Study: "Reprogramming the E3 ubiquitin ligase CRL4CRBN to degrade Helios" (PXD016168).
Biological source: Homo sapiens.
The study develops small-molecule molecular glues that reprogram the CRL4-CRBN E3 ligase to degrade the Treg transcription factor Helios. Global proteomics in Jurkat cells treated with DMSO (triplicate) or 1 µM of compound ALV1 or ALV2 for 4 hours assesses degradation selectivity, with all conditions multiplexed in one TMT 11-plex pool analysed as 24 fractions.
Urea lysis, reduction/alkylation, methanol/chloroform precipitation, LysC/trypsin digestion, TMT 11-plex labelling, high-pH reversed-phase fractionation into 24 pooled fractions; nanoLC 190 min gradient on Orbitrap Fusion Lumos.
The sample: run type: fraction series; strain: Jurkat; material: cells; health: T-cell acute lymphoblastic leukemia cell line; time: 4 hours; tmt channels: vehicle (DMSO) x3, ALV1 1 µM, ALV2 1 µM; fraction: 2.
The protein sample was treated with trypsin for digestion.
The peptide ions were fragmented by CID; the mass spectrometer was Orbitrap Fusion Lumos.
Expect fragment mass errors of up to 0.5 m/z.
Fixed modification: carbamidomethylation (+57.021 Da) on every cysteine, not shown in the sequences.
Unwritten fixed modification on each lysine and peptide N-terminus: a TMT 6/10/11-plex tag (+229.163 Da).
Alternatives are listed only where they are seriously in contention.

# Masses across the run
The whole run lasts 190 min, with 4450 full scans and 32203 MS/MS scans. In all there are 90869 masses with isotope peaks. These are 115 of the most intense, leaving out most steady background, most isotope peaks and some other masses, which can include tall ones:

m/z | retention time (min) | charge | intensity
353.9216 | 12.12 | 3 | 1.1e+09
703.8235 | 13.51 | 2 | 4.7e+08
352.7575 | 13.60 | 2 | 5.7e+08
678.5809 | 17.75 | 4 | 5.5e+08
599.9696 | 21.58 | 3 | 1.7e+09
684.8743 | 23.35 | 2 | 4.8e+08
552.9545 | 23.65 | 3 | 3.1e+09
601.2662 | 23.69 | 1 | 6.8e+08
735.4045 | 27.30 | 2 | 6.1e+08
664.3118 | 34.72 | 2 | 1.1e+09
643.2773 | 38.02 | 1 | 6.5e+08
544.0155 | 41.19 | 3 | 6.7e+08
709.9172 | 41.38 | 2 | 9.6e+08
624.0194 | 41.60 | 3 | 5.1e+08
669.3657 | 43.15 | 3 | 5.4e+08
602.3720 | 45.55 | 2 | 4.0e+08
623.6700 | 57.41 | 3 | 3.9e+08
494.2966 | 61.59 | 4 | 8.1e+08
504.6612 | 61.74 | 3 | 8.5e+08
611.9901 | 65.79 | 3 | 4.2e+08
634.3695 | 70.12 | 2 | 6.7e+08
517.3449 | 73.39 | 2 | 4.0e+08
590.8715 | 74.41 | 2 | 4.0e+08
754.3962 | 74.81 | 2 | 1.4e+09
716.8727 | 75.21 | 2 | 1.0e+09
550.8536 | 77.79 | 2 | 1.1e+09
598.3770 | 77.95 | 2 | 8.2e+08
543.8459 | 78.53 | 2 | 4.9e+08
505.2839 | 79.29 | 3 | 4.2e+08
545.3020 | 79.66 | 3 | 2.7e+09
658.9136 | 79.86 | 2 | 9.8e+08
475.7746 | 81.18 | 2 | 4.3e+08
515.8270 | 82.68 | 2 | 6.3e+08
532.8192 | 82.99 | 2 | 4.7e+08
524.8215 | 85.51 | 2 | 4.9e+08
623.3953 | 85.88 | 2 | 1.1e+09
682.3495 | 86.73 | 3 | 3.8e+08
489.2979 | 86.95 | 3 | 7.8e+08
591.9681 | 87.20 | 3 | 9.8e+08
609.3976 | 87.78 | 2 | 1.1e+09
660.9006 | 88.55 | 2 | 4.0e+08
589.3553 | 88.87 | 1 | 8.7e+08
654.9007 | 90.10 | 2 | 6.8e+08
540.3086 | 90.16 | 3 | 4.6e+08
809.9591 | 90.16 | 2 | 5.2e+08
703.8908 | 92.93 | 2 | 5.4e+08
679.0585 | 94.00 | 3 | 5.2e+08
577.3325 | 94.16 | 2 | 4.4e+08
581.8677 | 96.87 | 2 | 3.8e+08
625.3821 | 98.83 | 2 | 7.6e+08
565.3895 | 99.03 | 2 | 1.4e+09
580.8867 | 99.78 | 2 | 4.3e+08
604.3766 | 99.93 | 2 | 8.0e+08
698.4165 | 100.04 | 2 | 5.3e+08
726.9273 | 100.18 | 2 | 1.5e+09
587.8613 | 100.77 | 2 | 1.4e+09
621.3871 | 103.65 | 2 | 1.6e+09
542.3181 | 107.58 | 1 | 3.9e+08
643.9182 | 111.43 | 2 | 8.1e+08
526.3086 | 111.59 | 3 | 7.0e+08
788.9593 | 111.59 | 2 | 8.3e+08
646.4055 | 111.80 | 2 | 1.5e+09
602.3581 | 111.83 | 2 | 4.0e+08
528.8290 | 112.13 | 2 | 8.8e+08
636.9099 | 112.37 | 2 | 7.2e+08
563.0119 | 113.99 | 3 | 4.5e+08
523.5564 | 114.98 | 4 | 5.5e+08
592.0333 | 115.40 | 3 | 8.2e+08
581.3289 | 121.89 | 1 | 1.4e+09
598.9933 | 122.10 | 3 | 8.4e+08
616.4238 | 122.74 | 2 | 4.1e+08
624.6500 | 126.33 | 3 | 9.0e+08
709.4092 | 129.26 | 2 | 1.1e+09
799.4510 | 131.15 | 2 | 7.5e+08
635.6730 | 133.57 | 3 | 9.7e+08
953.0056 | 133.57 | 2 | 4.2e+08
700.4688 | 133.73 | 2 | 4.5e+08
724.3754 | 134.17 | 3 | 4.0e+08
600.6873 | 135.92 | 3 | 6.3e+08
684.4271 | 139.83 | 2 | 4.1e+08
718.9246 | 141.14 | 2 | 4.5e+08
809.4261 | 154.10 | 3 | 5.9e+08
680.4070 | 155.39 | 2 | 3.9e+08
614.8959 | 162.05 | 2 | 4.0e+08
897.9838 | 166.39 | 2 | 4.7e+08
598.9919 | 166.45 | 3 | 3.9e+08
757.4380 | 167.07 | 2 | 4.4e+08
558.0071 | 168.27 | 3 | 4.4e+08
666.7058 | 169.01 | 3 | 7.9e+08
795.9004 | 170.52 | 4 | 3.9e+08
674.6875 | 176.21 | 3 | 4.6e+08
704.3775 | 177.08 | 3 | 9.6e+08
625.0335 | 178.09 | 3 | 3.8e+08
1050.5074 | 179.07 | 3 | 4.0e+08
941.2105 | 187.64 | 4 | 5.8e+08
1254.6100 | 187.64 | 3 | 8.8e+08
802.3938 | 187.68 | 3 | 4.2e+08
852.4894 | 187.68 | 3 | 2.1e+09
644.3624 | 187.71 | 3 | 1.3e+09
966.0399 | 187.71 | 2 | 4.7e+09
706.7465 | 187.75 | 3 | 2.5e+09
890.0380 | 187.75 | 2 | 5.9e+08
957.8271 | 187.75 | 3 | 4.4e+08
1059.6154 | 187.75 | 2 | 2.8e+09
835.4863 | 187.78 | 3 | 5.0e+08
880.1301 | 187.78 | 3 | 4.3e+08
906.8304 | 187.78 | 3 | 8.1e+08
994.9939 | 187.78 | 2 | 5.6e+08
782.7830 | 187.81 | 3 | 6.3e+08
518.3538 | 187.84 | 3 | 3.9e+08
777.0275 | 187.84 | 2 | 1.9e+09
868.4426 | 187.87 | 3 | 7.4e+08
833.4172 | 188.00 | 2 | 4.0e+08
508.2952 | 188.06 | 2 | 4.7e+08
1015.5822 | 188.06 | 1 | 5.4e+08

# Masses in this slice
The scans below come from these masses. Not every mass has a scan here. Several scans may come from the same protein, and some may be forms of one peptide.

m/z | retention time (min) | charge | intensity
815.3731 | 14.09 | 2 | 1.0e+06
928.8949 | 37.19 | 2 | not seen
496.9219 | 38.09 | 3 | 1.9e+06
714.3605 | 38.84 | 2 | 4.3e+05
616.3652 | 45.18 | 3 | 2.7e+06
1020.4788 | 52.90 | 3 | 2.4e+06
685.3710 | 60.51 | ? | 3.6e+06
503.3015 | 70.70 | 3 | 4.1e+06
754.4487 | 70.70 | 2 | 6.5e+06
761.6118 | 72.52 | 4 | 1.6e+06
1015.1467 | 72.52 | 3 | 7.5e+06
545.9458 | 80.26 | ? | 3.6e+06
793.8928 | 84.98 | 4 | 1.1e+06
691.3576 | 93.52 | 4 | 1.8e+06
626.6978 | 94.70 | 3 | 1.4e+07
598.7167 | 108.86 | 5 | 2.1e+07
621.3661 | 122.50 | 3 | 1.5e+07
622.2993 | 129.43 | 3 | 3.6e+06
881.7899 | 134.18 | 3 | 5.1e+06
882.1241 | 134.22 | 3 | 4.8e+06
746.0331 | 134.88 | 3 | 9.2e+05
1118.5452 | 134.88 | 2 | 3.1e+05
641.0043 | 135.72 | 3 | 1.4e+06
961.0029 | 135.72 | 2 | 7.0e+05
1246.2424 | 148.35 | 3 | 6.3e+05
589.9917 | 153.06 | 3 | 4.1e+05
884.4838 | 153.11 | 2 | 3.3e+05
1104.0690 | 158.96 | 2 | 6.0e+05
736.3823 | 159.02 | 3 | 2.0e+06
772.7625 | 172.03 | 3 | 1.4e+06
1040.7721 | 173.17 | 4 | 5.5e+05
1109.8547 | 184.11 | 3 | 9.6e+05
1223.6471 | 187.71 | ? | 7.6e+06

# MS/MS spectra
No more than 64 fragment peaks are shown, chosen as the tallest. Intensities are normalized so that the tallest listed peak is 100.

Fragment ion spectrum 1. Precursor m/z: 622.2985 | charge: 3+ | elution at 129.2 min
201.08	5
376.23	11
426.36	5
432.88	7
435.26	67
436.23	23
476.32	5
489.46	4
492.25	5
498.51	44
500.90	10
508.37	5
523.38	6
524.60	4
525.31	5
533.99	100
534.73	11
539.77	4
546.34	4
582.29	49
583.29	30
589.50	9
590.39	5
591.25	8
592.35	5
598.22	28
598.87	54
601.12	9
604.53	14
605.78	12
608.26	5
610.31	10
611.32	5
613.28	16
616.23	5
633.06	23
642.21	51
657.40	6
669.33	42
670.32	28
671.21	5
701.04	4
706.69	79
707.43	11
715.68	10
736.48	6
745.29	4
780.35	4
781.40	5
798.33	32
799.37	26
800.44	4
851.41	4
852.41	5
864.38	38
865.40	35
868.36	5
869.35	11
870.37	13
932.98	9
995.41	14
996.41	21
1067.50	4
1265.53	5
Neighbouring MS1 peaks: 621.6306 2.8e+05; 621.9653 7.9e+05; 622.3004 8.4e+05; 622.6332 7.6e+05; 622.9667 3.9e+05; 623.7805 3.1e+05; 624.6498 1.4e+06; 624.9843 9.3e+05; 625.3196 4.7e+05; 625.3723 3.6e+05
Peak labels: {"y3 +PYR": 435.26, "y4 +F": 582.29, "y5 +S": 669.33, "y6 +E": 798.33, "y7 +A": 869.35, "y8++ +M": 500.90, "b2 +FV": 476.32, "b3 +D": 591.25, "b6 +SGE": 864.38, "b7 +M": 995.41, "b7++": 498.51, "b8++ +A": 533.99, "b9++ +E": 598.22, "b10++ +S": 642.21, "b11++ +F": 715.68, "y6-H2O": 780.35, "y6-NH3": 781.40, "y7-H2O": 851.41, "y7-NH3": 852.41, "y7-H2O++": 426.36, "b9-H2O++": 589.50, "b10-H2O++": 633.06, "y3 iso1": 436.23}
ID: FVDSGEMAESFPYR via the M+1 peak (confident)
Protein: Histone acetyltransferase p300 (EP300, Q09472)

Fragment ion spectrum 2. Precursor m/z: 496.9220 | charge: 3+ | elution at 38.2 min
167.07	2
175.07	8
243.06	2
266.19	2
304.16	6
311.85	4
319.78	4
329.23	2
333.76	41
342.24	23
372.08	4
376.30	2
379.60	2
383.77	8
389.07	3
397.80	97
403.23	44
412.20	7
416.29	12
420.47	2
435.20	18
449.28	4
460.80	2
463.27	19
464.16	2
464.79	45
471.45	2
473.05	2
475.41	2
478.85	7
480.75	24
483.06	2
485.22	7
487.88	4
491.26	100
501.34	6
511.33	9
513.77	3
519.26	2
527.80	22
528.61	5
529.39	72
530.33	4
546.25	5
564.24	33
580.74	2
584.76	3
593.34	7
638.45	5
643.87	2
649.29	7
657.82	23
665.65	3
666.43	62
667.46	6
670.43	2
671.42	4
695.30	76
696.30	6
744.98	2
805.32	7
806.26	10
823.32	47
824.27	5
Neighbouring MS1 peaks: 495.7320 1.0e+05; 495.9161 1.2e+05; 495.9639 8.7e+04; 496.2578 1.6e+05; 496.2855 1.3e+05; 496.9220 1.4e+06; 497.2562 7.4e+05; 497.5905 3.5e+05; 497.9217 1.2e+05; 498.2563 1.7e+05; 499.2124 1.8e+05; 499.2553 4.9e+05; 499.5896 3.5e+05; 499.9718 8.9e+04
Peak labels: {"y1 +R": 175.07, "y2 +E": 304.16, "y3 +M": 435.20, "y4 +E": 564.24, "y5 +M": 695.30, "y6 +Q": 823.32, "y6++": 412.20, "y7++ +H": 480.75, "y9++ +SI": 580.74, "b1 +V": 329.23, "b2 +S": 416.29, "b3 +I": 529.39, "b4 +H": 666.43, "b4++": 333.76, "b5++ +Q": 397.80, "b6++ +M": 463.27, "b7++ +E": 527.80, "b8++ +M": 593.34, "b9++ +E": 657.82, "y4-H2O": 546.25, "y6-NH3": 806.26, "b3-H2O": 511.33, "a3": 501.34, "precursor-H2O+++": 491.26, "b3 iso1": 530.33, "b4 iso1": 667.46, "y5 iso1": 696.30, "y6 iso1": 824.27}
ID: VSIHQMEMER (confident)
Protein: DNA replication complex GINS protein SLD5 (GINS4, Q9BRT9)

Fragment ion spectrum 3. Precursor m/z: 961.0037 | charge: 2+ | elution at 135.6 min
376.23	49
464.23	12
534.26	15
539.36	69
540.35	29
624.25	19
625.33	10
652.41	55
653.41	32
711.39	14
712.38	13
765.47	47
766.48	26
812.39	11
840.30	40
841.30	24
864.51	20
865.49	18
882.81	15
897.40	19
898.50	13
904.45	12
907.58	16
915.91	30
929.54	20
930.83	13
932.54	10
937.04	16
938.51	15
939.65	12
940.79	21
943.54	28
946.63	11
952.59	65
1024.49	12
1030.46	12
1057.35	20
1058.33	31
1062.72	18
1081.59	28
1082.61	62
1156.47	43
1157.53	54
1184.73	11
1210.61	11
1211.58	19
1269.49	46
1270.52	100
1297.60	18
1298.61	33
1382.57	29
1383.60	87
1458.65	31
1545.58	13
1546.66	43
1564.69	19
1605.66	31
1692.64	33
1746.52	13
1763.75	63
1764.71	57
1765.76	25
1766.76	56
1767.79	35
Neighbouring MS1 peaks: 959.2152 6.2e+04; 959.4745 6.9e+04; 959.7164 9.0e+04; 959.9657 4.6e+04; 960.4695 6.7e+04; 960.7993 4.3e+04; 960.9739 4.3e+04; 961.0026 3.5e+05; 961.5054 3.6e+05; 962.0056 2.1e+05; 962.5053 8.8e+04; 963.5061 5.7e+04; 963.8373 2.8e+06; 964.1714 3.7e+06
Peak labels: {"y1 +K": 376.23, "y2 +Y": 539.36, "y3 +L": 652.41, "y4 +L": 765.47, "y5 +V": 864.51, "y6 +C": 1024.49, "y7 +G": 1081.59, "y8 +E": 1210.61, "y9 +S": 1297.60, "b2 +SF": 464.23, "b3 +C": 624.25, "b4 +S": 711.39, "b5 +E": 840.30, "b6 +G": 897.40, "b7 +C": 1057.35, "b8 +V": 1156.47, "b9 +L": 1269.49, "b10 +L": 1382.57, "b11 +Y": 1545.58, "a5": 812.39, "y2 iso1": 540.35, "b3 iso1": 625.33, "y4 iso1": 766.48, "b5 iso1": 841.30, "b6 iso1": 898.50}
ID: SFCSEGCVLLYK (confident)
Protein: Zinc finger MYM-type protein 3 (ZMYM3, Q14202)

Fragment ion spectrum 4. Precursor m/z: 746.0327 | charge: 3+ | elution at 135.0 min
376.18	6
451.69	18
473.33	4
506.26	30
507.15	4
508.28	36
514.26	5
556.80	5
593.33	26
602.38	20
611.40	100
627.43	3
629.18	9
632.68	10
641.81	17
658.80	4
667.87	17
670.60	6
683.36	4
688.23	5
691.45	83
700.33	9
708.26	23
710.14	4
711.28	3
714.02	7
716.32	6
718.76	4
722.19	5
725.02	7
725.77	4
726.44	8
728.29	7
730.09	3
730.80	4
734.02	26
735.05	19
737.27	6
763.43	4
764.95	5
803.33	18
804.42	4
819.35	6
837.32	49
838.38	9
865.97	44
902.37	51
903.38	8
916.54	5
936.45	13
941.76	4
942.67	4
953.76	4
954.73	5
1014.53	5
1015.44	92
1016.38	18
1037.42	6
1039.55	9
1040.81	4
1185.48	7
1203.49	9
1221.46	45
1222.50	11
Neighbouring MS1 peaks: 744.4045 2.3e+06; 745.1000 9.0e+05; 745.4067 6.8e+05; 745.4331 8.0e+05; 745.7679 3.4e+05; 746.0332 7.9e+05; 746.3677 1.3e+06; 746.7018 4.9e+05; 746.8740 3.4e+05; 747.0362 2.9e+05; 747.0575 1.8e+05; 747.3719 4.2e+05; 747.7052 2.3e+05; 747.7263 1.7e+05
Peak labels: {"y4": 506.26, "y5 +S": 593.33, "y6 +D": 708.26, "y7 +E": 837.32, "y8 +V": 936.45, "y9 +T": 1037.42, "y11 +PS": 1221.46, "y11++": 611.40, "y12++ +L": 667.87, "b4": 688.23, "b5 +D": 803.33, "b6 +V": 902.37, "b6++": 451.69, "b7 +L": 1015.44, "b7++": 508.28, "b11++": 700.33, "b12++ +E": 764.95, "b14++ +DS": 865.97, "y7-H2O": 819.35, "y11-H2O": 1203.49, "y11-H2O++": 602.38, "b10-H2O++": 641.81, "b11-H2O++": 691.45, "y4 iso1": 507.15, "b5 iso1": 804.42, "y7 iso1": 838.38, "b6 iso1": 903.38, "b7 iso1": 1016.38, "y11 iso1": 1222.50}
ID: DEDVDVLPSTVEDSPFSR (confident)
Protein: Treslin (TICRR, Q7Z2Z1)

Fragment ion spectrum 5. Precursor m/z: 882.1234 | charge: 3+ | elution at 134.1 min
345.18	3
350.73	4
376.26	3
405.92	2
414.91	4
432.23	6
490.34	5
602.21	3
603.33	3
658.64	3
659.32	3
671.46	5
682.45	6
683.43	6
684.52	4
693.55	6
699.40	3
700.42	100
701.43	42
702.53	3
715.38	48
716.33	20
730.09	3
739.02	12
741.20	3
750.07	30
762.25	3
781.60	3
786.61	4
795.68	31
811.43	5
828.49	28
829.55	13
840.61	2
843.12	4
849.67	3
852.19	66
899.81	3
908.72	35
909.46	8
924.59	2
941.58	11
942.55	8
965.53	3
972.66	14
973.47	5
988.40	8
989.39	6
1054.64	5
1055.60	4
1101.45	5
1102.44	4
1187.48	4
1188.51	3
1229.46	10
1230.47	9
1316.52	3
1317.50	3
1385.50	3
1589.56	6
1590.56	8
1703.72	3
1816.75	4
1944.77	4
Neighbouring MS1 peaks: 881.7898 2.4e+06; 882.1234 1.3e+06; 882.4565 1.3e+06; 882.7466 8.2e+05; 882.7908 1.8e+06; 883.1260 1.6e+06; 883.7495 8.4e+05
Peak labels: {"y1 +K": 376.26, "y2 +N": 490.34, "y3 +L": 603.33, "y4 +P": 700.42, "y4++": 350.73, "y5 +Q": 828.49, "y5++": 414.91, "y6 +L": 941.58, "y7 +I": 1054.64, "y14++": 965.53, "b1 +D": 345.18, "b2 +S": 432.23, "b5 +PGE": 715.38, "b9": 1188.51, "b10++ +E": 659.32, "b11++ +C": 739.02, "b12 +I": 1590.56, "b12++": 795.68, "b13 +I": 1703.72, "b13++": 852.19, "b14 +L": 1816.75, "b14++": 908.72, "b15 +Q": 1944.77, "b15++": 972.66, "y4-H2O": 682.45, "y4-NH3": 683.43, "y5-NH3": 811.43, "y6-NH3": 924.59, "y4 iso1": 701.43, "b5 iso1": 716.33, "y5 iso1": 829.55, "y6 iso1": 942.55}
ID: DSPGEPCSQ[Deamidated]ECIILQPLNK (possible); or DSPGEPCSQECIILQPLNK via the M+1 peak (unlikely)
Protein: DNA endonuclease RBBP8 (RBBP8, Q99708)

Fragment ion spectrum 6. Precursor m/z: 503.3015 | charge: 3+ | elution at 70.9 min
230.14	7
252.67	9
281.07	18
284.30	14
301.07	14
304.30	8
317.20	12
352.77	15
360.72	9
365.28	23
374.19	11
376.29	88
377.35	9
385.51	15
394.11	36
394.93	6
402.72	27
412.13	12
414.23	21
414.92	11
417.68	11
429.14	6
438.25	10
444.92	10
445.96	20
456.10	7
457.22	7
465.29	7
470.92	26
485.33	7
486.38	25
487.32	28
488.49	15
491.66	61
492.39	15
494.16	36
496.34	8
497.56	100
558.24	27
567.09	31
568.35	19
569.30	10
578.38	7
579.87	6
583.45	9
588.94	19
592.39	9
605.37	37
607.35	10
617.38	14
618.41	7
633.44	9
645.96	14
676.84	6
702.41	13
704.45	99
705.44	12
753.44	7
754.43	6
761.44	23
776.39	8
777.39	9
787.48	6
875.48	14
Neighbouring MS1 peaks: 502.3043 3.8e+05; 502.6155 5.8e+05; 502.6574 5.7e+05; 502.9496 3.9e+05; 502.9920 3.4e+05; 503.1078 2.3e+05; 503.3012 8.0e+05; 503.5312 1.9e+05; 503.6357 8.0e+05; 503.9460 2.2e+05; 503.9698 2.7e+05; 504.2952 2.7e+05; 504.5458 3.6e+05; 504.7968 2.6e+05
Peak labels: {"y1 +K": 376.29, "y2++ +Q": 252.67, "y3 +E": 633.44, "y3++": 317.20, "y4++ +N": 374.19, "y5++ +G": 402.72, "b2 +VY": 492.39, "b3 +L": 605.37, "b4 +V": 704.45, "b4++": 352.77, "b5 +G": 761.44, "b6 +N": 875.48, "b6++": 438.25, "b8++ +EQ": 567.09, "y2-NH3": 487.32, "y5-NH3": 787.48, "precursor-H2O+++": 497.56, "y1 iso1": 377.35, "b4 iso1": 705.44}
ID: VYLVGNEQK (confident)
Protein: a variant or close relative of Regulator of G-protein signaling 14 (RGS14, O43566)

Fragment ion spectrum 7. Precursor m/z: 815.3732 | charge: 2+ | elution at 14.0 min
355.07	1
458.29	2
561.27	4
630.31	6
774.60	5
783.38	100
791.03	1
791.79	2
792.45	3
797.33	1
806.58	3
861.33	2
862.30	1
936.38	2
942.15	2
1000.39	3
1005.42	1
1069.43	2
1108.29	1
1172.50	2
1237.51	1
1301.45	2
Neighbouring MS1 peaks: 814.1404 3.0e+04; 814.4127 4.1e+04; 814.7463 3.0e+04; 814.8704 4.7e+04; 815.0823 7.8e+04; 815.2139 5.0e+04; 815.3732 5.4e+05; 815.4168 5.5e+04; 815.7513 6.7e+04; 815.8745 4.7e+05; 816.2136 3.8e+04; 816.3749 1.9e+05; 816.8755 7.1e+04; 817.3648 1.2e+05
Peak labels: {"y5": 561.27, "y8 +M[Oxidation]YE": 1000.39, "b2 +VE": 458.29, "b4 +GD": 630.31, "b7 +M[Oxidation]YE": 1069.43, "precursor-H2O++": 806.58}
ID: VEGDM[Oxidation]YESANNR (probable)
Protein: Histone acetyltransferase p300 (EP300, Q09472)

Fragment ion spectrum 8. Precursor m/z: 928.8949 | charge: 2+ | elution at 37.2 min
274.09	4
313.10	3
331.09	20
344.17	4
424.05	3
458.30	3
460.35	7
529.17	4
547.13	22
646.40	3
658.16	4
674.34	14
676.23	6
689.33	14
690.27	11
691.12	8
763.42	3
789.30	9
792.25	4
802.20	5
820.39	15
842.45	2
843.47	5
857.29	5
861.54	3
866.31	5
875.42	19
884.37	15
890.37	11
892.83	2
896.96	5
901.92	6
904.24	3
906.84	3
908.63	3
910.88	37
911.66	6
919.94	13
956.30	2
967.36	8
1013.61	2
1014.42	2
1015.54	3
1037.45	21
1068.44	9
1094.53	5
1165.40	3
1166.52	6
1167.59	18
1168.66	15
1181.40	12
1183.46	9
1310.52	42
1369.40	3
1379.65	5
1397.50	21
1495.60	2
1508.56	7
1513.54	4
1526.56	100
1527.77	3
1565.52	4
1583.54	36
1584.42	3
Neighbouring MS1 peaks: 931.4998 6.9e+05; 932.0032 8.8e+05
Peak labels: {"y3 +PSA": 274.09, "y4 +G": 331.09, "y6 +SE": 547.13, "y7 +E": 676.23, "y9 +GS": 820.39, "y10 +M[Oxidation]": 967.36, "y11 +T": 1068.44, "y12 +D": 1183.46, "y13 +W": 1369.40, "y15 +SG": 1513.54, "b1 +N": 344.17, "b4 +SGW": 674.34, "b5 +D": 789.30, "b6 +T": 890.37, "b7 +M[Oxidation]": 1037.45, "b8 +G": 1094.53, "b9 +S": 1181.40, "b10 +E": 1310.52, "b11 +S": 1397.50, "b12 +E": 1526.56, "b13 +G": 1583.54, "y4-H2O": 313.10, "y6-H2O": 529.17, "y7-H2O": 658.16, "y9-H2O": 802.20, "y12-H2O": 1165.40, "y15-H2O": 1495.60, "b11-H2O": 1379.65, "b12-H2O": 1508.56, "b13-H2O": 1565.52, "a4": 646.40, "precursor-H2O++": 919.94, "b13 iso1": 1584.42}
ID: NSGWDTM[Oxidation]GSESEGPSA (confident)
Protein: Isoform 2 of Interleukin-17 receptor A (IL17RA, Q96F46-2) (or a close relative)

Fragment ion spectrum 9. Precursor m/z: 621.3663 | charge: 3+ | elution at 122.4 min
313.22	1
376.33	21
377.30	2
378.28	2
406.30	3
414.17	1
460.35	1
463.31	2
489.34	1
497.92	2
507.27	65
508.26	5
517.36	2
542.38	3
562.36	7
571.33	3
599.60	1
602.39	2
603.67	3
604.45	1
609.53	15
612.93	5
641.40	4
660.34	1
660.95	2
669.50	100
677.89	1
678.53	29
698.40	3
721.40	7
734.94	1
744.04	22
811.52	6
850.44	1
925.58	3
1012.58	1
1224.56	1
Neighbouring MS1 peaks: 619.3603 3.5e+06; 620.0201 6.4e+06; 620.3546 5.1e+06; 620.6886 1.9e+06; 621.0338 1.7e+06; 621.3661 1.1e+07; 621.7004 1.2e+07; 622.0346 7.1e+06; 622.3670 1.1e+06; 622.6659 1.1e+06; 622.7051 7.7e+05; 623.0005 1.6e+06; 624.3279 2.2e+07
Peak labels: {"y1 +K": 376.33, "y2 +M": 507.27, "y4 +TI": 721.40, "y5 +E": 850.44, "b4": 542.38, "b5 +V": 641.40, "b6 +G": 698.40, "b7 +I": 811.52, "b7++": 406.30, "b8 +N": 925.58, "b8++": 463.31, "b9 +S": 1012.58, "b10++ +E": 571.33, "b12++ +TI": 678.53, "b13++ +M": 744.04, "b10-H2O++": 562.36, "b11-H2O++": 612.93, "b12-H2O++": 669.50, "y1 iso1": 377.30, "y2 iso1": 508.26}
ID: AAAVVGINSETIMK (confident)
Protein: Bifunctional methylenetetrahydrofolate dehydrogenase/cyclohydrolase, mitochondrial (MTHFD2, P13995)

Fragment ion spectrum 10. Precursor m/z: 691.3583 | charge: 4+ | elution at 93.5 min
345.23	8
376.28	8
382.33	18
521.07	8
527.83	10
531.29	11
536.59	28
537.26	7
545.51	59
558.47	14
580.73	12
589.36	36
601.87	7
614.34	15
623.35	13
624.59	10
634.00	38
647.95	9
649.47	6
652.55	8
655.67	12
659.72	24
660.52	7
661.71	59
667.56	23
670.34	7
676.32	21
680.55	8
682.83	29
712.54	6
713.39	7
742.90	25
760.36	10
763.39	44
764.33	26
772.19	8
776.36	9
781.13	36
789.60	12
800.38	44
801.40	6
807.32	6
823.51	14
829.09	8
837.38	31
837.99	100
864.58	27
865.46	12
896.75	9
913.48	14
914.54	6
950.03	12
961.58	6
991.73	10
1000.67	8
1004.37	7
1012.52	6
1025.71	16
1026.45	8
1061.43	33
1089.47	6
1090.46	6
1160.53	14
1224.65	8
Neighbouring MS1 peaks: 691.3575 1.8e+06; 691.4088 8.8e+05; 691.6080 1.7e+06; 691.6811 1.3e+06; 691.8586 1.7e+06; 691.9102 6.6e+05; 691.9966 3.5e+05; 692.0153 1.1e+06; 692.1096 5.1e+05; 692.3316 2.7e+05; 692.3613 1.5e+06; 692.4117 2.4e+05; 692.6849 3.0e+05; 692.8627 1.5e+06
Peak labels: {"y4": 537.26, "y6 +PE": 763.39, "y6++": 382.33, "y7 +T": 864.58, "y9 +PQ": 1089.47, "y9++": 545.51, "y10++ +L": 601.87, "y11++ +H": 670.34, "y13++ +HT": 789.60, "y15++ +TL": 896.75, "y17++ +EE": 1025.71, "b4": 614.34, "b5 +V": 713.39, "b12++": 781.13, "b13++ +L": 837.38, "b15++ +PQ": 950.03, "b15+++": 634.00, "b16++ +T": 1000.67, "b16+++": 667.56, "b18+++ +PE": 742.90, "b16-H2O++": 991.73, "y6 iso1": 764.33, "y7 iso1": 865.46}
ID: AANQVEETLHTHLPQTPETNFR (confident)
Protein: Zinc finger MYM-type protein 4 (ZMYM4, Q5VZL5)

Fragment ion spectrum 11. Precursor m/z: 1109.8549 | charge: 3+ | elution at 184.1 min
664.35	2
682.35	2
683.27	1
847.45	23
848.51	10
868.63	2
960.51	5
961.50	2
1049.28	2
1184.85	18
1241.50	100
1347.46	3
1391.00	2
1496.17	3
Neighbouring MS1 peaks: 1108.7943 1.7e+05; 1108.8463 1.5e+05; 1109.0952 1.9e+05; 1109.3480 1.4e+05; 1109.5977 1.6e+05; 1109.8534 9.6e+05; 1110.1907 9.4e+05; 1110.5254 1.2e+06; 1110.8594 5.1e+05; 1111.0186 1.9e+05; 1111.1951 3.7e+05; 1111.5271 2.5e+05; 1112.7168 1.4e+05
Peak labels: {"y8": 847.45, "y9 +I": 960.51, "b18++": 1184.85, "b19++ +I": 1241.50, "b22++ +PDS": 1391.00, "b24++ +PI": 1496.17, "y8 iso1": 848.51, "y9 iso1": 961.50}
ID: IENDQQHQAAELECEEDVIPDSPITAF (probable)
Protein: DNA endonuclease RBBP8 (RBBP8, Q99708)

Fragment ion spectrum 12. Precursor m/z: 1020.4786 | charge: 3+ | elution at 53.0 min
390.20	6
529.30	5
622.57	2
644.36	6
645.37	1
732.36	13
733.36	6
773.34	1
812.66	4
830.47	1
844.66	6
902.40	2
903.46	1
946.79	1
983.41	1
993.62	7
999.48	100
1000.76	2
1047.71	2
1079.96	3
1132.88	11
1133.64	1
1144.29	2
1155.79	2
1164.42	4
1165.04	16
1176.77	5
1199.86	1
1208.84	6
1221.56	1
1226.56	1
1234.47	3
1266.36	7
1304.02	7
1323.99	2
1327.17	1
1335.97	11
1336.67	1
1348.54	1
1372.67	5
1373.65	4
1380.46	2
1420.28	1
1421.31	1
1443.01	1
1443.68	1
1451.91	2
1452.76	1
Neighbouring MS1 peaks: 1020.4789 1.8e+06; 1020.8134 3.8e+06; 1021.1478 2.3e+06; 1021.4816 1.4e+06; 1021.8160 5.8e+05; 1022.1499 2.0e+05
Peak labels: {"y4": 390.20, "y8": 732.36, "y15": 1372.67, "y23++": 1079.96, "y25++ +EE": 1208.84, "y26++ +D": 1266.36, "b3 +ALD": 529.30, "b4 +D": 644.36, "b5 +E": 773.34, "b6 +E": 902.40, "b10++": 622.57, "b21++": 1164.42, "b25++": 1335.97, "b4 iso1": 645.37, "y8 iso1": 733.36, "b6 iso1": 903.46, "y15 iso1": 1373.65}
ID: ALDDEEAGGRPAM[Oxidation]EPGNGSLDLGGDSAGR (probable)
Protein: Heterogeneous nuclear ribonucleoprotein U (HNRNPU, Q00839)

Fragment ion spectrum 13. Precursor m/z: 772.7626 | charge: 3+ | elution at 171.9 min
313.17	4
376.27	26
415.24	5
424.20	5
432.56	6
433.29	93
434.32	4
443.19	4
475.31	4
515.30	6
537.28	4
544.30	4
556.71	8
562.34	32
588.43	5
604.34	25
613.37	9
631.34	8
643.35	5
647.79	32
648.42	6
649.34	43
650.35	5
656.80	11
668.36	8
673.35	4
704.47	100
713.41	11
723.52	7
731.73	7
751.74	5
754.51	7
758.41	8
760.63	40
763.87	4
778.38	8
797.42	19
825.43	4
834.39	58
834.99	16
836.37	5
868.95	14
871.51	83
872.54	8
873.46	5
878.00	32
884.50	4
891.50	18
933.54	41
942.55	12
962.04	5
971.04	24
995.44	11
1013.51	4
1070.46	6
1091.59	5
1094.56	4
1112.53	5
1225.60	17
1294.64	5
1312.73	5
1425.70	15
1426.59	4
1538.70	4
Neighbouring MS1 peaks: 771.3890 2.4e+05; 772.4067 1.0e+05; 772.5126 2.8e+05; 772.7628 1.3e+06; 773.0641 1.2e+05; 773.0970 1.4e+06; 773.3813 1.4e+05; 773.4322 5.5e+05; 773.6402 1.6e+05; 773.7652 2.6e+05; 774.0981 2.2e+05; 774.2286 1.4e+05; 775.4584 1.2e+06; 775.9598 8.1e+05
Peak labels: {"y1 +K": 376.27, "y2 +G": 433.29, "y3 +E": 562.34, "y4 +S": 649.34, "y5 +E": 778.38, "y6 +L": 891.50, "y8 +SL": 1091.59, "y12++": 723.52, "b3 +GEV": 515.30, "b5 +GA": 643.35, "b6 +D": 758.41, "b7 +L": 871.51, "b10 +PGS": 1112.53, "b10++": 556.71, "b11 +L": 1225.60, "b11++": 613.37, "b12 +S": 1312.73, "b12++": 656.80, "b13 +L": 1425.70, "b13++": 713.41, "b15++ +LE": 834.39, "b16++ +S": 878.00, "b18++ +EG": 971.04, "y2-H2O": 415.24, "y4-H2O": 631.34, "b10-H2O": 1094.56, "b11-H2O++": 604.34, "b12-H2O": 1294.64, "b12-H2O++": 647.79, "b13-H2O++": 704.47, "b15-H2O++": 825.43, "b16-H2O++": 868.95, "b17-H2O++": 933.54, "b18-H2O++": 962.04, "y2 iso1": 434.32, "y4 iso1": 650.35, "b7 iso1": 872.54, "b13 iso1": 1426.59}
ID: GEVGADLPGSLSLLESEGK (confident)
Protein: Treslin (TICRR, Q7Z2Z1)

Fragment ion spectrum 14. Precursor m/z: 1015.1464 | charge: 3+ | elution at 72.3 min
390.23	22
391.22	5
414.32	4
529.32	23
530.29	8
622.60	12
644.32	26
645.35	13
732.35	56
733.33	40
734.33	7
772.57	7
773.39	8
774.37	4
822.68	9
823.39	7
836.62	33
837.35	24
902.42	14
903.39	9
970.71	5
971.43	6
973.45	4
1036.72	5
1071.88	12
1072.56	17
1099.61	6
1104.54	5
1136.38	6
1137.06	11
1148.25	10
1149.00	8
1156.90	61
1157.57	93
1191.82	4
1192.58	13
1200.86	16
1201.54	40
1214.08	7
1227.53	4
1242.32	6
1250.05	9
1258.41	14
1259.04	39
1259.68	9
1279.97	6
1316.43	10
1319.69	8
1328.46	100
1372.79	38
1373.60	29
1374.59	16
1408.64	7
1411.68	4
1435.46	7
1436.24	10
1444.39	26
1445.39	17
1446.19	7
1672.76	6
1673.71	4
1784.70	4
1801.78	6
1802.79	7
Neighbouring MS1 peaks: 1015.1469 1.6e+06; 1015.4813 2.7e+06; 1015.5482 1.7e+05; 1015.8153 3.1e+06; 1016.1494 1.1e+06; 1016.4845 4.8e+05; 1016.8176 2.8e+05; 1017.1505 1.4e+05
Compared with scan 12, this peptide measures about 16.00 Da lighter. Shared peaks include that scan's b3, b4, b5, b6, b10++, y4 and y8. Moved by the same mass, divided by the ion's charge: that scan's b21++ to 1156.90, y23++ to 1071.88, y25++ to 1200.86, y26++ to 1258.41.
Peak labels: {"y4": 390.23, "y8": 732.35, "y12": 1104.54, "y23++": 1071.88, "y25++ +EE": 1200.86, "y26++ +D": 1258.41, "b2 +AL": 414.32, "b3 +D": 529.32, "b4 +D": 644.32, "b5 +E": 773.39, "b6 +E": 902.42, "b7 +A": 973.45, "b10++ +GGR": 622.60, "b12 +PA": 1411.68, "b14++ +ME": 836.62, "b21++": 1156.90, "y13-NH3": 1201.54, "y4 iso1": 391.22, "b3 iso1": 530.29, "b4 iso1": 645.35, "b5 iso1": 774.37, "b6 iso1": 903.39}
ID: ALDDEEAGGRPAMEPGNGSLDLGGDSAGR (probable)
Protein: Heterogeneous nuclear ribonucleoprotein U (HNRNPU, Q00839)

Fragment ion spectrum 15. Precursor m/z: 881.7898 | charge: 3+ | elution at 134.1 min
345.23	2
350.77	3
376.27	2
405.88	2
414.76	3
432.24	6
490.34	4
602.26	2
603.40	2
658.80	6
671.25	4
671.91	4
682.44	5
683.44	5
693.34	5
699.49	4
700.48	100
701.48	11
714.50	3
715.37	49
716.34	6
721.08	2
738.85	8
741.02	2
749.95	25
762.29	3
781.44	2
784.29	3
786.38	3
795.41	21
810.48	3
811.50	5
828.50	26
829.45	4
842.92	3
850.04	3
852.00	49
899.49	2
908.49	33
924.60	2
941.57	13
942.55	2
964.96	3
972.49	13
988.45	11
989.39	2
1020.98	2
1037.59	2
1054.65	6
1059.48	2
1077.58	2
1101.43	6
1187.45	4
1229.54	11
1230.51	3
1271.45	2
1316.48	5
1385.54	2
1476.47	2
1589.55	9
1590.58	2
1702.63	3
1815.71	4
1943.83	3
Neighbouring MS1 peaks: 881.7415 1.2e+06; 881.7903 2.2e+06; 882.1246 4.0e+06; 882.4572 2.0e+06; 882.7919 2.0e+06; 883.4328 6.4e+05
Peak labels: {"y1 +K": 376.27, "y2 +N": 490.34, "y3 +L": 603.40, "y4 +P": 700.48, "y4++": 350.77, "y5 +Q": 828.50, "y5++": 414.76, "y6 +L": 941.57, "y7 +I": 1054.65, "y14++": 964.96, "b1 +D": 345.23, "b2 +S": 432.24, "b5 +PGE": 715.37, "b8 +PCS": 1059.48, "b9 +Q": 1187.45, "b10 +E": 1316.48, "b10++": 658.80, "b11 +C": 1476.47, "b11++": 738.85, "b12 +I": 1589.55, "b12++": 795.41, "b13 +I": 1702.63, "b13++": 852.00, "b14 +L": 1815.71, "b14++": 908.49, "b15 +Q": 1943.83, "y4-H2O": 682.44, "y4-NH3": 683.44, "y5-H2O": 810.48, "y5-NH3": 811.50, "y6-NH3": 924.60, "b12-H2O++": 786.38, "b13-H2O++": 842.92, "b7 or b15++": 972.49, "y4 iso1": 701.48, "b5 iso1": 716.34, "y5 iso1": 829.45, "y6 iso1": 942.55, "b12 iso1": 1590.58}
ID: DSPGEPCSQECIILQPLNK (confident)
Protein: DNA endonuclease RBBP8 (RBBP8, Q99708)

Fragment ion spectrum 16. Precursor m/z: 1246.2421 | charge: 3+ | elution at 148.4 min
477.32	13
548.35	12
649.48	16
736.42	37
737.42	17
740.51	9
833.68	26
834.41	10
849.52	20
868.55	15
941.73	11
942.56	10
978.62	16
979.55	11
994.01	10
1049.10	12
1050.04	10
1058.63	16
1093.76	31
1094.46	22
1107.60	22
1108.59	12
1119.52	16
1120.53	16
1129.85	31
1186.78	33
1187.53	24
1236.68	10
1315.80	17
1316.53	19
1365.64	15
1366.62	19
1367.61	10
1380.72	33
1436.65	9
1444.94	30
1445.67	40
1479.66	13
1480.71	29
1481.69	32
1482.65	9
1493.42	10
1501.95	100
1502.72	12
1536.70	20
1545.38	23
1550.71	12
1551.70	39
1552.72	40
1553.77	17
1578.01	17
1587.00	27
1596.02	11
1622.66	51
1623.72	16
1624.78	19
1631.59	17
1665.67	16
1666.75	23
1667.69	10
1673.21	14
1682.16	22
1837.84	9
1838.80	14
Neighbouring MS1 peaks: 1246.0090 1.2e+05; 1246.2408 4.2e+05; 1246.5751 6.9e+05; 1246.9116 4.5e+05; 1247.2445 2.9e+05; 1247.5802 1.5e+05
Peak labels: {"y2 +TK": 477.32, "y3 +A": 548.35, "y4 +T": 649.48, "y5 +S": 736.42, "y6 +L": 849.52, "y7 +E": 978.62, "y8 +E": 1107.60, "y9 +E": 1236.68, "y10 +E": 1365.64, "y11 +D": 1480.71, "y12 +A": 1551.70, "y13 +A": 1622.66, "y15 +SQ": 1837.84, "y18++ +DSF": 1094.46, "y19++ +A": 1129.85, "b7": 1119.52, "b9 +SC": 1366.62, "b10 +L": 1479.66, "b10++": 740.51, "b11 +A": 1550.71, "b12 +D": 1665.67, "b15++ +SFS": 994.01, "b19++": 1186.78, "b21++ +EE": 1315.80, "b23++ +EE": 1444.94, "b16-H2O++": 1049.10, "y5 iso1": 737.42, "y7 iso1": 979.55, "y8 iso1": 1108.59, "b9 iso1": 1367.61, "y11 iso1": 1481.69, "y12 iso1": 1552.72, "y13 iso1": 1623.72}
ID: TTHEEYESCLADSFSQAADEEEELSTATK (confident)
Protein: DNA endonuclease RBBP8 (RBBP8, Q99708)

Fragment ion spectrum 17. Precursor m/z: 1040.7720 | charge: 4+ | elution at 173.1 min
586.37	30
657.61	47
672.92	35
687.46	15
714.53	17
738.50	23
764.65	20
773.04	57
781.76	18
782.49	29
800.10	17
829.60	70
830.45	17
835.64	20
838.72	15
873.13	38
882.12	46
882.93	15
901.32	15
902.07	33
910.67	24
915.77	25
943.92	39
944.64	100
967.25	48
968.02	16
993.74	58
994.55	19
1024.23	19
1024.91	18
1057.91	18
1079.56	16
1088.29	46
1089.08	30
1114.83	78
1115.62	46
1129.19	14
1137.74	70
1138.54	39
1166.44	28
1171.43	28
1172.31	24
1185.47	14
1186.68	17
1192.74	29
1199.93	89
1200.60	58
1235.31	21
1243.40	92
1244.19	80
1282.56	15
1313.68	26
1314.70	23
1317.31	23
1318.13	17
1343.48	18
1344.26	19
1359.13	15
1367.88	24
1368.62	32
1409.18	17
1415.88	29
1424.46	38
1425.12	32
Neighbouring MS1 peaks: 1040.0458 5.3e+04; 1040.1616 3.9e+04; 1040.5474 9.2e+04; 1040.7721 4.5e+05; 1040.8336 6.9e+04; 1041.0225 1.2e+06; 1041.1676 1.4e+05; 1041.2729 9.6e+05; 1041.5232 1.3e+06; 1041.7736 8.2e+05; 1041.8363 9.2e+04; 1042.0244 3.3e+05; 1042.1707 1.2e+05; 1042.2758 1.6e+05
Peak labels: {"y3 +PLK": 586.37, "y4 +T": 687.46, "y8": 1079.56, "y10 +PH": 1313.68, "y10++": 657.61, "y12++ +TL": 764.65, "y14++ +AA": 835.64, "y15++ +C": 915.77, "y17++ +VG": 993.74, "y18++ +Q": 1057.91, "y19++ +N": 1114.83, "y20++ +L": 1171.43, "y21++ +G": 1199.93, "y22++ +S": 1243.40, "y24++ +SL": 1343.48, "y25++ +M": 1409.18, "b10++": 672.92, "b11++ +M": 738.50, "b13++ +SL": 838.72, "b14++ +S": 882.12, "b15++ +G": 910.67, "b16++ +L": 967.25, "b17++ +N": 1024.23, "b18++ +Q": 1088.29, "b19++ +V": 1137.74, "b23++": 1317.31, "b24++ +T": 1367.88, "b25++ +L": 1424.46, "y13++ or y21+++": 800.10, "b20++ or b9-H2O": 1166.44, "y10 iso1": 1314.70}
ID: SQHTDDSALCMSLSGLNQVGCAATLPHSSAFTPLK (confident)
Protein: DISP complex protein LRCH3 (LRCH3, Q96II8)

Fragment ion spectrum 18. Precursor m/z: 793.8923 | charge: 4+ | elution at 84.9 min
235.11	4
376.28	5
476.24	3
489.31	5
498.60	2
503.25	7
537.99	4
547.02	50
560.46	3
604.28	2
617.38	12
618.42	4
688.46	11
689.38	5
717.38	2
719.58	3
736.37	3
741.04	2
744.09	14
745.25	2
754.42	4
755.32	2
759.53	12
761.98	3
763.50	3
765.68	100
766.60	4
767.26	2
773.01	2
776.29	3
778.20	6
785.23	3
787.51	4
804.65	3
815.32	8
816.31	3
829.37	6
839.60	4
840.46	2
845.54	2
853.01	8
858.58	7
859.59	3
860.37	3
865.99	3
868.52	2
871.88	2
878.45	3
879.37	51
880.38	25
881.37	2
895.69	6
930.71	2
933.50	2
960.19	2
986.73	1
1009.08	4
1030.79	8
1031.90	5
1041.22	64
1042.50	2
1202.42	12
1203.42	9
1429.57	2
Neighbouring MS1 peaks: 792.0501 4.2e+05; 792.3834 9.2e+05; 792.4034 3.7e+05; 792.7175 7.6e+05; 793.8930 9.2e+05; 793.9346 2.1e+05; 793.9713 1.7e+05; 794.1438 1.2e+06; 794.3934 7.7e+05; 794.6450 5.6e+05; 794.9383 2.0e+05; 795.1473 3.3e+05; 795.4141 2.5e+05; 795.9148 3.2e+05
Peak labels: {"y1 +K": 376.28, "y2 +L": 489.31, "y3 +A": 560.46, "y4 +G": 617.38, "y5 +A": 688.46, "y6 +V": 787.51, "y7 +A": 858.58, "y9++ +PH": 547.02, "y14++": 865.99, "y19+++": 765.68, "b6": 879.37, "b16++": 1041.22, "y19-H2O+++": 759.53, "a5": 736.37, "y4 iso1": 618.42, "y5 iso1": 689.38, "y7 iso1": 859.59, "b6 iso1": 880.38}
ID: QTM[Oxidation]ASDPHSLEEFCSDPHAVAGALK (confident)
Protein: Bargin (BARGIN, Q6ZT62) (or a close relative)

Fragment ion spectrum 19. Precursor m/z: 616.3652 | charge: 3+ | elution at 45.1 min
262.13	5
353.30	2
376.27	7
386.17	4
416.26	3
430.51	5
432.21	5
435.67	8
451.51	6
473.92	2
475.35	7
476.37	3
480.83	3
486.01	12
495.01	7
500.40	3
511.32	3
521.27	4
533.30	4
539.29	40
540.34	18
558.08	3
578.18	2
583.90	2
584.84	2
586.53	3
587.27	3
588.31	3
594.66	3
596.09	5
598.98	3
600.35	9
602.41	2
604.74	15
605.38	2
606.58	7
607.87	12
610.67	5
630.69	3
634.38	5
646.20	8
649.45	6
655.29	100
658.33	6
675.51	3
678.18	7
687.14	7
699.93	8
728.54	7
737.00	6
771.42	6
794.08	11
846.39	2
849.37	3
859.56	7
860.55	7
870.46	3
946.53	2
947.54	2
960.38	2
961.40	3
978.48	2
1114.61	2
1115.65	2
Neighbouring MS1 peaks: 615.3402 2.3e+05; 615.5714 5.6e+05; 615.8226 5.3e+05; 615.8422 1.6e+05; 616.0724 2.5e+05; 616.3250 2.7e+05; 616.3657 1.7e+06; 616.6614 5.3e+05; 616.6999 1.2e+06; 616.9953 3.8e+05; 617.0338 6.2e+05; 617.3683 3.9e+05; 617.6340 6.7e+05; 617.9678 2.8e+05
Peak labels: {"y1 +K": 376.27, "y2 +V": 475.35, "y3 +L": 588.31, "y4 +S": 675.51, "y6 +PS": 859.56, "y7 +S": 946.53, "y7++": 473.92, "y9 +PA": 1114.61, "y9++": 558.08, "y10++ +P": 606.58, "y11++ +P": 655.29, "b3 +ATH": 539.29, "b3-H2O": 521.27, "b8-H2O++": 486.01, "a3": 511.32, "y11-H2O++ or y11-NH3++": 646.20, "y2 iso1": 476.37, "b3 iso1": 540.34}
ID: ATHPPPASPSSLVK (confident)
Protein: Regulator of G-protein signaling 14 (RGS14, O43566)

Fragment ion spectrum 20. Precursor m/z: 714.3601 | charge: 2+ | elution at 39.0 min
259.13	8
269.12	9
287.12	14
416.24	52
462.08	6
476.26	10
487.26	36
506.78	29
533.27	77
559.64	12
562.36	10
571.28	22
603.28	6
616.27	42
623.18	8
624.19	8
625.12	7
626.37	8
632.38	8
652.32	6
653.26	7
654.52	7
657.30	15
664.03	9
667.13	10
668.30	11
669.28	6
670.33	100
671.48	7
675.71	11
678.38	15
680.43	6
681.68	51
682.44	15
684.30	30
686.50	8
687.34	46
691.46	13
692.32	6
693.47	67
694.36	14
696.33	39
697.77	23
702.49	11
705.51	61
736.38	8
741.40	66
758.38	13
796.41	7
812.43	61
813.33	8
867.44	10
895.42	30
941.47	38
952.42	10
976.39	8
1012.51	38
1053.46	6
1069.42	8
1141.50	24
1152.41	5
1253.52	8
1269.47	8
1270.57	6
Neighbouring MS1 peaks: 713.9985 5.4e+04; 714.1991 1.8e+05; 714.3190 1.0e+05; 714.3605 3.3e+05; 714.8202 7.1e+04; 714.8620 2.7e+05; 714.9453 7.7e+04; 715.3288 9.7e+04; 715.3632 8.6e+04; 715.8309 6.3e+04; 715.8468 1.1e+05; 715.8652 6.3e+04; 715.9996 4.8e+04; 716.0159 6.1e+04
Peak labels: -
ID: no confident match

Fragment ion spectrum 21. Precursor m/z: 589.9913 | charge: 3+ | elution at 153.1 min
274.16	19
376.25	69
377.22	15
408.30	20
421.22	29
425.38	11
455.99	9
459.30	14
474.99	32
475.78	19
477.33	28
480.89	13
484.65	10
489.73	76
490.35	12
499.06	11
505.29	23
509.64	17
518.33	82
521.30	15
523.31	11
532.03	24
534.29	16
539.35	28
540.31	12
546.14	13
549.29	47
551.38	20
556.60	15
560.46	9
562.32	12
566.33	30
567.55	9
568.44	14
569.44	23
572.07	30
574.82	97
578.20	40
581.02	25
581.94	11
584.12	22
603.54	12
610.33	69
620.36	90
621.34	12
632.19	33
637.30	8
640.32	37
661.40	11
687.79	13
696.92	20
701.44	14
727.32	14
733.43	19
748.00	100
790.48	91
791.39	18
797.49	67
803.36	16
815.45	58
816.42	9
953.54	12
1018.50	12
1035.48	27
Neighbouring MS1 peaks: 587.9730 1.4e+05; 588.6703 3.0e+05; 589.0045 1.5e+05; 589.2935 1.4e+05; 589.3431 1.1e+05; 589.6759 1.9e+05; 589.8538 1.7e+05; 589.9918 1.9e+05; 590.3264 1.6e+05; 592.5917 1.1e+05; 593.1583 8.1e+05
Peak labels: {"y2 +VR": 274.16, "y3 +F": 421.22, "y4 +Q": 549.29, "y5 +A": 620.36, "y6 +L": 733.43, "y7 +G": 790.48, "y8 +Y": 953.54, "y8++": 477.33, "y9++ +N": 534.29, "b3 +SAA": 459.30, "b5 +EL": 701.44, "b6 +N": 815.45, "b7++ +Y": 489.73, "b8 +G": 1035.48, "b8++": 518.33, "b9++ +L": 574.82, "b10++ +A": 610.33, "b12++ +QF": 748.00, "b13++ +V": 797.49, "b7-H2O++": 480.89, "precursor-H2O+++": 584.12, "y5 iso1": 621.34, "y7 iso1": 791.39, "b6 iso1": 816.42}
ID: SAAELNYGLAQFVR (confident)
Protein: Zinc finger MYM-type protein 3 (ZMYM3, Q14202)

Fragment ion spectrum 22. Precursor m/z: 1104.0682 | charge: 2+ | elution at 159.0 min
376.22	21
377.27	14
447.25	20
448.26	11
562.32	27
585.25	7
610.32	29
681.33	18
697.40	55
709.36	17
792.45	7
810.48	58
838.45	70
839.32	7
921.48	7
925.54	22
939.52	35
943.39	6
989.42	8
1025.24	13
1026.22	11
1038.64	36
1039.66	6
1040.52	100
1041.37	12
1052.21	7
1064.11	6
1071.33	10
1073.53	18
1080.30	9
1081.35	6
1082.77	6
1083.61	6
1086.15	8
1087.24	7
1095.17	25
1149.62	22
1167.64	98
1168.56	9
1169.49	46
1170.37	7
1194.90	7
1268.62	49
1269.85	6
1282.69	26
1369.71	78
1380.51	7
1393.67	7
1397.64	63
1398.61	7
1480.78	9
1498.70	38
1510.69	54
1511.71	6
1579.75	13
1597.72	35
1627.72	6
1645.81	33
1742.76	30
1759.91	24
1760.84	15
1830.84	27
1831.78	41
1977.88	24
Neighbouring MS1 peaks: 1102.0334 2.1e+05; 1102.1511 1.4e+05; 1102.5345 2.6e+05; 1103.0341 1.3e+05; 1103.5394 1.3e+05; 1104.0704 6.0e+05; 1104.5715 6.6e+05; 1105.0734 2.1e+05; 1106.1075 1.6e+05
Peak labels: {"y1 +K": 376.22, "y2 +A": 447.25, "y3 +Y": 610.32, "y4 +S": 697.40, "y5 +L": 810.48, "y6 +E": 939.52, "y7 +V": 1038.64, "y8 +E": 1167.64, "y9 +D": 1282.69, "y10 +S": 1369.71, "y11 +E": 1498.70, "y12 +F": 1645.81, "y13 +N": 1759.91, "y14 +A": 1830.84, "b1 +F": 377.27, "b2 +A": 448.26, "b3 +N": 562.32, "b4 +F": 709.36, "b5 +E": 838.45, "b6 +S": 925.54, "b7 +D": 1040.52, "b8 +E": 1169.49, "b9 +V": 1268.62, "b10 +E": 1397.64, "b11 +L": 1510.69, "b12 +S": 1597.72, "b13 +Y": 1760.84, "b14 +A": 1831.78, "y5-H2O": 792.45, "y6-H2O": 921.48, "y8-H2O": 1149.62, "y11-H2O": 1480.78, "y12-H2O": 1627.72, "b10-NH3": 1380.51, "b12-H2O": 1579.75, "b13-H2O": 1742.76, "a4": 681.33, "precursor-H2O++": 1095.17, "b5 iso1": 839.32, "y7 iso1": 1039.66, "b7 iso1": 1041.37, "y8 iso1": 1168.56, "b8 iso1": 1170.37, "b10 iso1": 1398.61, "b11 iso1": 1511.71}
ID: FANFESDEVELSYAK (confident)
Protein: Heterogeneous nuclear ribonucleoprotein U (HNRNPU, Q00839)

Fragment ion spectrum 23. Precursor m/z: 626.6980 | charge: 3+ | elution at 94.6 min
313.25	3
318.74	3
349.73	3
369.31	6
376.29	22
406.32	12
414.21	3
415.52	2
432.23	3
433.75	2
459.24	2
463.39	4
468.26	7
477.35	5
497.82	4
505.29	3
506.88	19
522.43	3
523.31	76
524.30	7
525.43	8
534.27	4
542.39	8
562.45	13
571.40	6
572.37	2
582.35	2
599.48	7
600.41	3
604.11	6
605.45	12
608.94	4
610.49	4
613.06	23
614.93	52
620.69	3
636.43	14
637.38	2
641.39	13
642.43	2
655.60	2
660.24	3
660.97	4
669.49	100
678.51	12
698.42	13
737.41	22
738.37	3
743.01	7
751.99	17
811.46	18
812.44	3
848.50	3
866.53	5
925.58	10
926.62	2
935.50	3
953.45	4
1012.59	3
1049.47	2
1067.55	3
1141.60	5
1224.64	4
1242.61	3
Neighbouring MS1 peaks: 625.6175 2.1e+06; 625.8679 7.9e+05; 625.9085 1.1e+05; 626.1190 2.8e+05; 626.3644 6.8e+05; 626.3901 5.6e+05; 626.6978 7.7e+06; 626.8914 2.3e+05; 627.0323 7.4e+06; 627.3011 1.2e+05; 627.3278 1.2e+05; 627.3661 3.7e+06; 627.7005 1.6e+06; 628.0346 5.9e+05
Against scan 9, the neutral mass is about 16.00 Da heavier. Recurring here: that scan's b7, b7++, b8, b8++, b9, b10++, b12++ and y1. Shifted by that mass, divided by the ion's charge: scan 9's b13++ to 751.99, y2 to 523.31, y4 to 737.41, y5 to 866.53.
Peak labels: {"y1 +K": 376.29, "y2 +M[Oxidation]": 523.31, "y3 +I": 636.43, "y3++": 318.74, "y4 +T": 737.41, "y4++": 369.31, "y5 +E": 866.53, "y6 +S": 953.45, "y6++": 477.35, "y7 +N": 1067.55, "y7++": 534.27, "b4": 542.39, "b5 +V": 641.39, "b6 +G": 698.42, "b7 +I": 811.46, "b7++": 406.32, "b8 +N": 925.58, "b8++": 463.39, "b9 +S": 1012.59, "b9++": 506.88, "b10 +E": 1141.60, "b10++": 571.40, "b11 +T": 1242.61, "b12++ +I": 678.51, "b13++ +M[Oxidation]": 751.99, "y2-H2O": 505.29, "y5-H2O": 848.50, "y6-H2O": 935.50, "y7-H2O++": 525.43, "b9-H2O++": 497.82, "b10-H2O++": 562.45, "b11-H2O": 1224.64, "b11-H2O++": 613.06, "y3 iso1": 637.38, "b5 iso1": 642.43, "y4 iso1": 738.37, "b7 iso1": 812.44, "b8 iso1": 926.62}
ID: AAAVVGINSETIM[Oxidation]K (confident)
Protein: Bifunctional methylenetetrahydrofolate dehydrogenase/cyclohydrolase, mitochondrial (MTHFD2, P13995)

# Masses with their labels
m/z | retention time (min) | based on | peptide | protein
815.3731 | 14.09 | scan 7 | VEGDM[Oxidation]YESANNR | EP300
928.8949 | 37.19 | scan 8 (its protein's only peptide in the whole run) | NSGWDTM[Oxidation]GSESEGPSA | IL17RA (or a close relative) (rests on one peptide)
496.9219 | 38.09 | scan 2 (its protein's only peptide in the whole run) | VSIHQMEMER | GINS4 (rests on one peptide)
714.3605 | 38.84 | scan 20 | not assigned | -
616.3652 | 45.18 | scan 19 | ATHPPPASPSSLVK | RGS14
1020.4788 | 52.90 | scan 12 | ALDDEEAGGRPAM[Oxidation]EPGNGSLDLGGDSAGR | HNRNPU
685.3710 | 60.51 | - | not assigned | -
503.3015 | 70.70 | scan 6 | VYLVGNEQK | a variant or close relative of RGS14
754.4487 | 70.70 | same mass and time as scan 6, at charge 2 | VYLVGNEQK | a variant or close relative of RGS14
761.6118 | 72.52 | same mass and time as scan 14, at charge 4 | ALDDEEAGGRPAMEPGNGSLDLGGDSAGR | HNRNPU
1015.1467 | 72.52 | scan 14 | ALDDEEAGGRPAMEPGNGSLDLGGDSAGR | HNRNPU
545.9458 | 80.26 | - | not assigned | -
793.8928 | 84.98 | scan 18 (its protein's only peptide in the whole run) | QTM[Oxidation]ASDPHSLEEFCSDPHAVAGALK | BARGIN (or a close relative) (rests on one peptide)
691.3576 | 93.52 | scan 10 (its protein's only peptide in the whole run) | AANQVEETLHTHLPQTPETNFR | ZMYM4 (rests on one peptide)
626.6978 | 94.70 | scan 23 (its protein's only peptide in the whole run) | AAAVVGINSETIM[Oxidation]K | MTHFD2 (rests on one peptide)
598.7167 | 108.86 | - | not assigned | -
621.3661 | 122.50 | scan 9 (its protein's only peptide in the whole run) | AAAVVGINSETIMK | MTHFD2 (rests on one peptide)
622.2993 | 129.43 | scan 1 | FVDSGEMAESFPYR via the M+1 peak | EP300
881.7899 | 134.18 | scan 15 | DSPGEPCSQECIILQPLNK | RBBP8
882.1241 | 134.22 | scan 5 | DSPGEPCSQ[Deamidated]ECIILQPLNK (uncertain) | RBBP8
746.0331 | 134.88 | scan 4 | DEDVDVLPSTVEDSPFSR | TICRR
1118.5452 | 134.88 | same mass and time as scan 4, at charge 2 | DEDVDVLPSTVEDSPFSR | TICRR
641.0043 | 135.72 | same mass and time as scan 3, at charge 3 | SFCSEGCVLLYK | ZMYM3
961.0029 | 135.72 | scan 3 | SFCSEGCVLLYK | ZMYM3
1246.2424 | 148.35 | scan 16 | TTHEEYESCLADSFSQAADEEEELSTATK | RBBP8
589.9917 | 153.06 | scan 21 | SAAELNYGLAQFVR | ZMYM3
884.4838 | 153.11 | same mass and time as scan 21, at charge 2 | SAAELNYGLAQFVR | ZMYM3
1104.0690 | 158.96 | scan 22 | FANFESDEVELSYAK | HNRNPU
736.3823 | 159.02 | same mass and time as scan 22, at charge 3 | FANFESDEVELSYAK | HNRNPU
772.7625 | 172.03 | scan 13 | GEVGADLPGSLSLLESEGK | TICRR
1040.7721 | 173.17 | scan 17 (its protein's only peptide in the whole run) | SQHTDDSALCMSLSGLNQVGCAATLPHSSAFTPLK | LRCH3 (rests on one peptide)
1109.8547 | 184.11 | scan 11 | IENDQQHQAAELECEEDVIPDSPITAF | RBBP8
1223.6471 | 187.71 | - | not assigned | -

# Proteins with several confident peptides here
- Scans 1 and 7: 2 peptides of Histone acetyltransferase p300 (EP300, Q09472). These scans cover residues 615-626 and 1343-1356 of its 2414 residues.
- Scans 3 and 21: 2 peptides of Zinc finger MYM-type protein 3 (ZMYM3, Q14202). These scans cover residues 654-665 and 1107-1120 of its 1370 residues.
- Scans 4 and 13: 2 peptides of Treslin (TICRR, Q7Z2Z1). These scans cover residues 1703-1721 and 1868-1885 of its 1910 residues.
- Scans 5, 11, 15 and 16: 3 peptides of DNA endonuclease RBBP8 (RBBP8, Q99708). These scans cover residues 142-168, 548-566 and 731-759 of its 897 residues.
- Scans 6 and 19: 2 peptides of Regulator of G-protein signaling 14 (RGS14, O43566) or of its close relatives.
- Scans 12, 14 and 22: 2 peptides of Heterogeneous nuclear ribonucleoprotein U (HNRNPU, Q00839). These scans cover residues 41-69 and 409-423 of its 825 residues.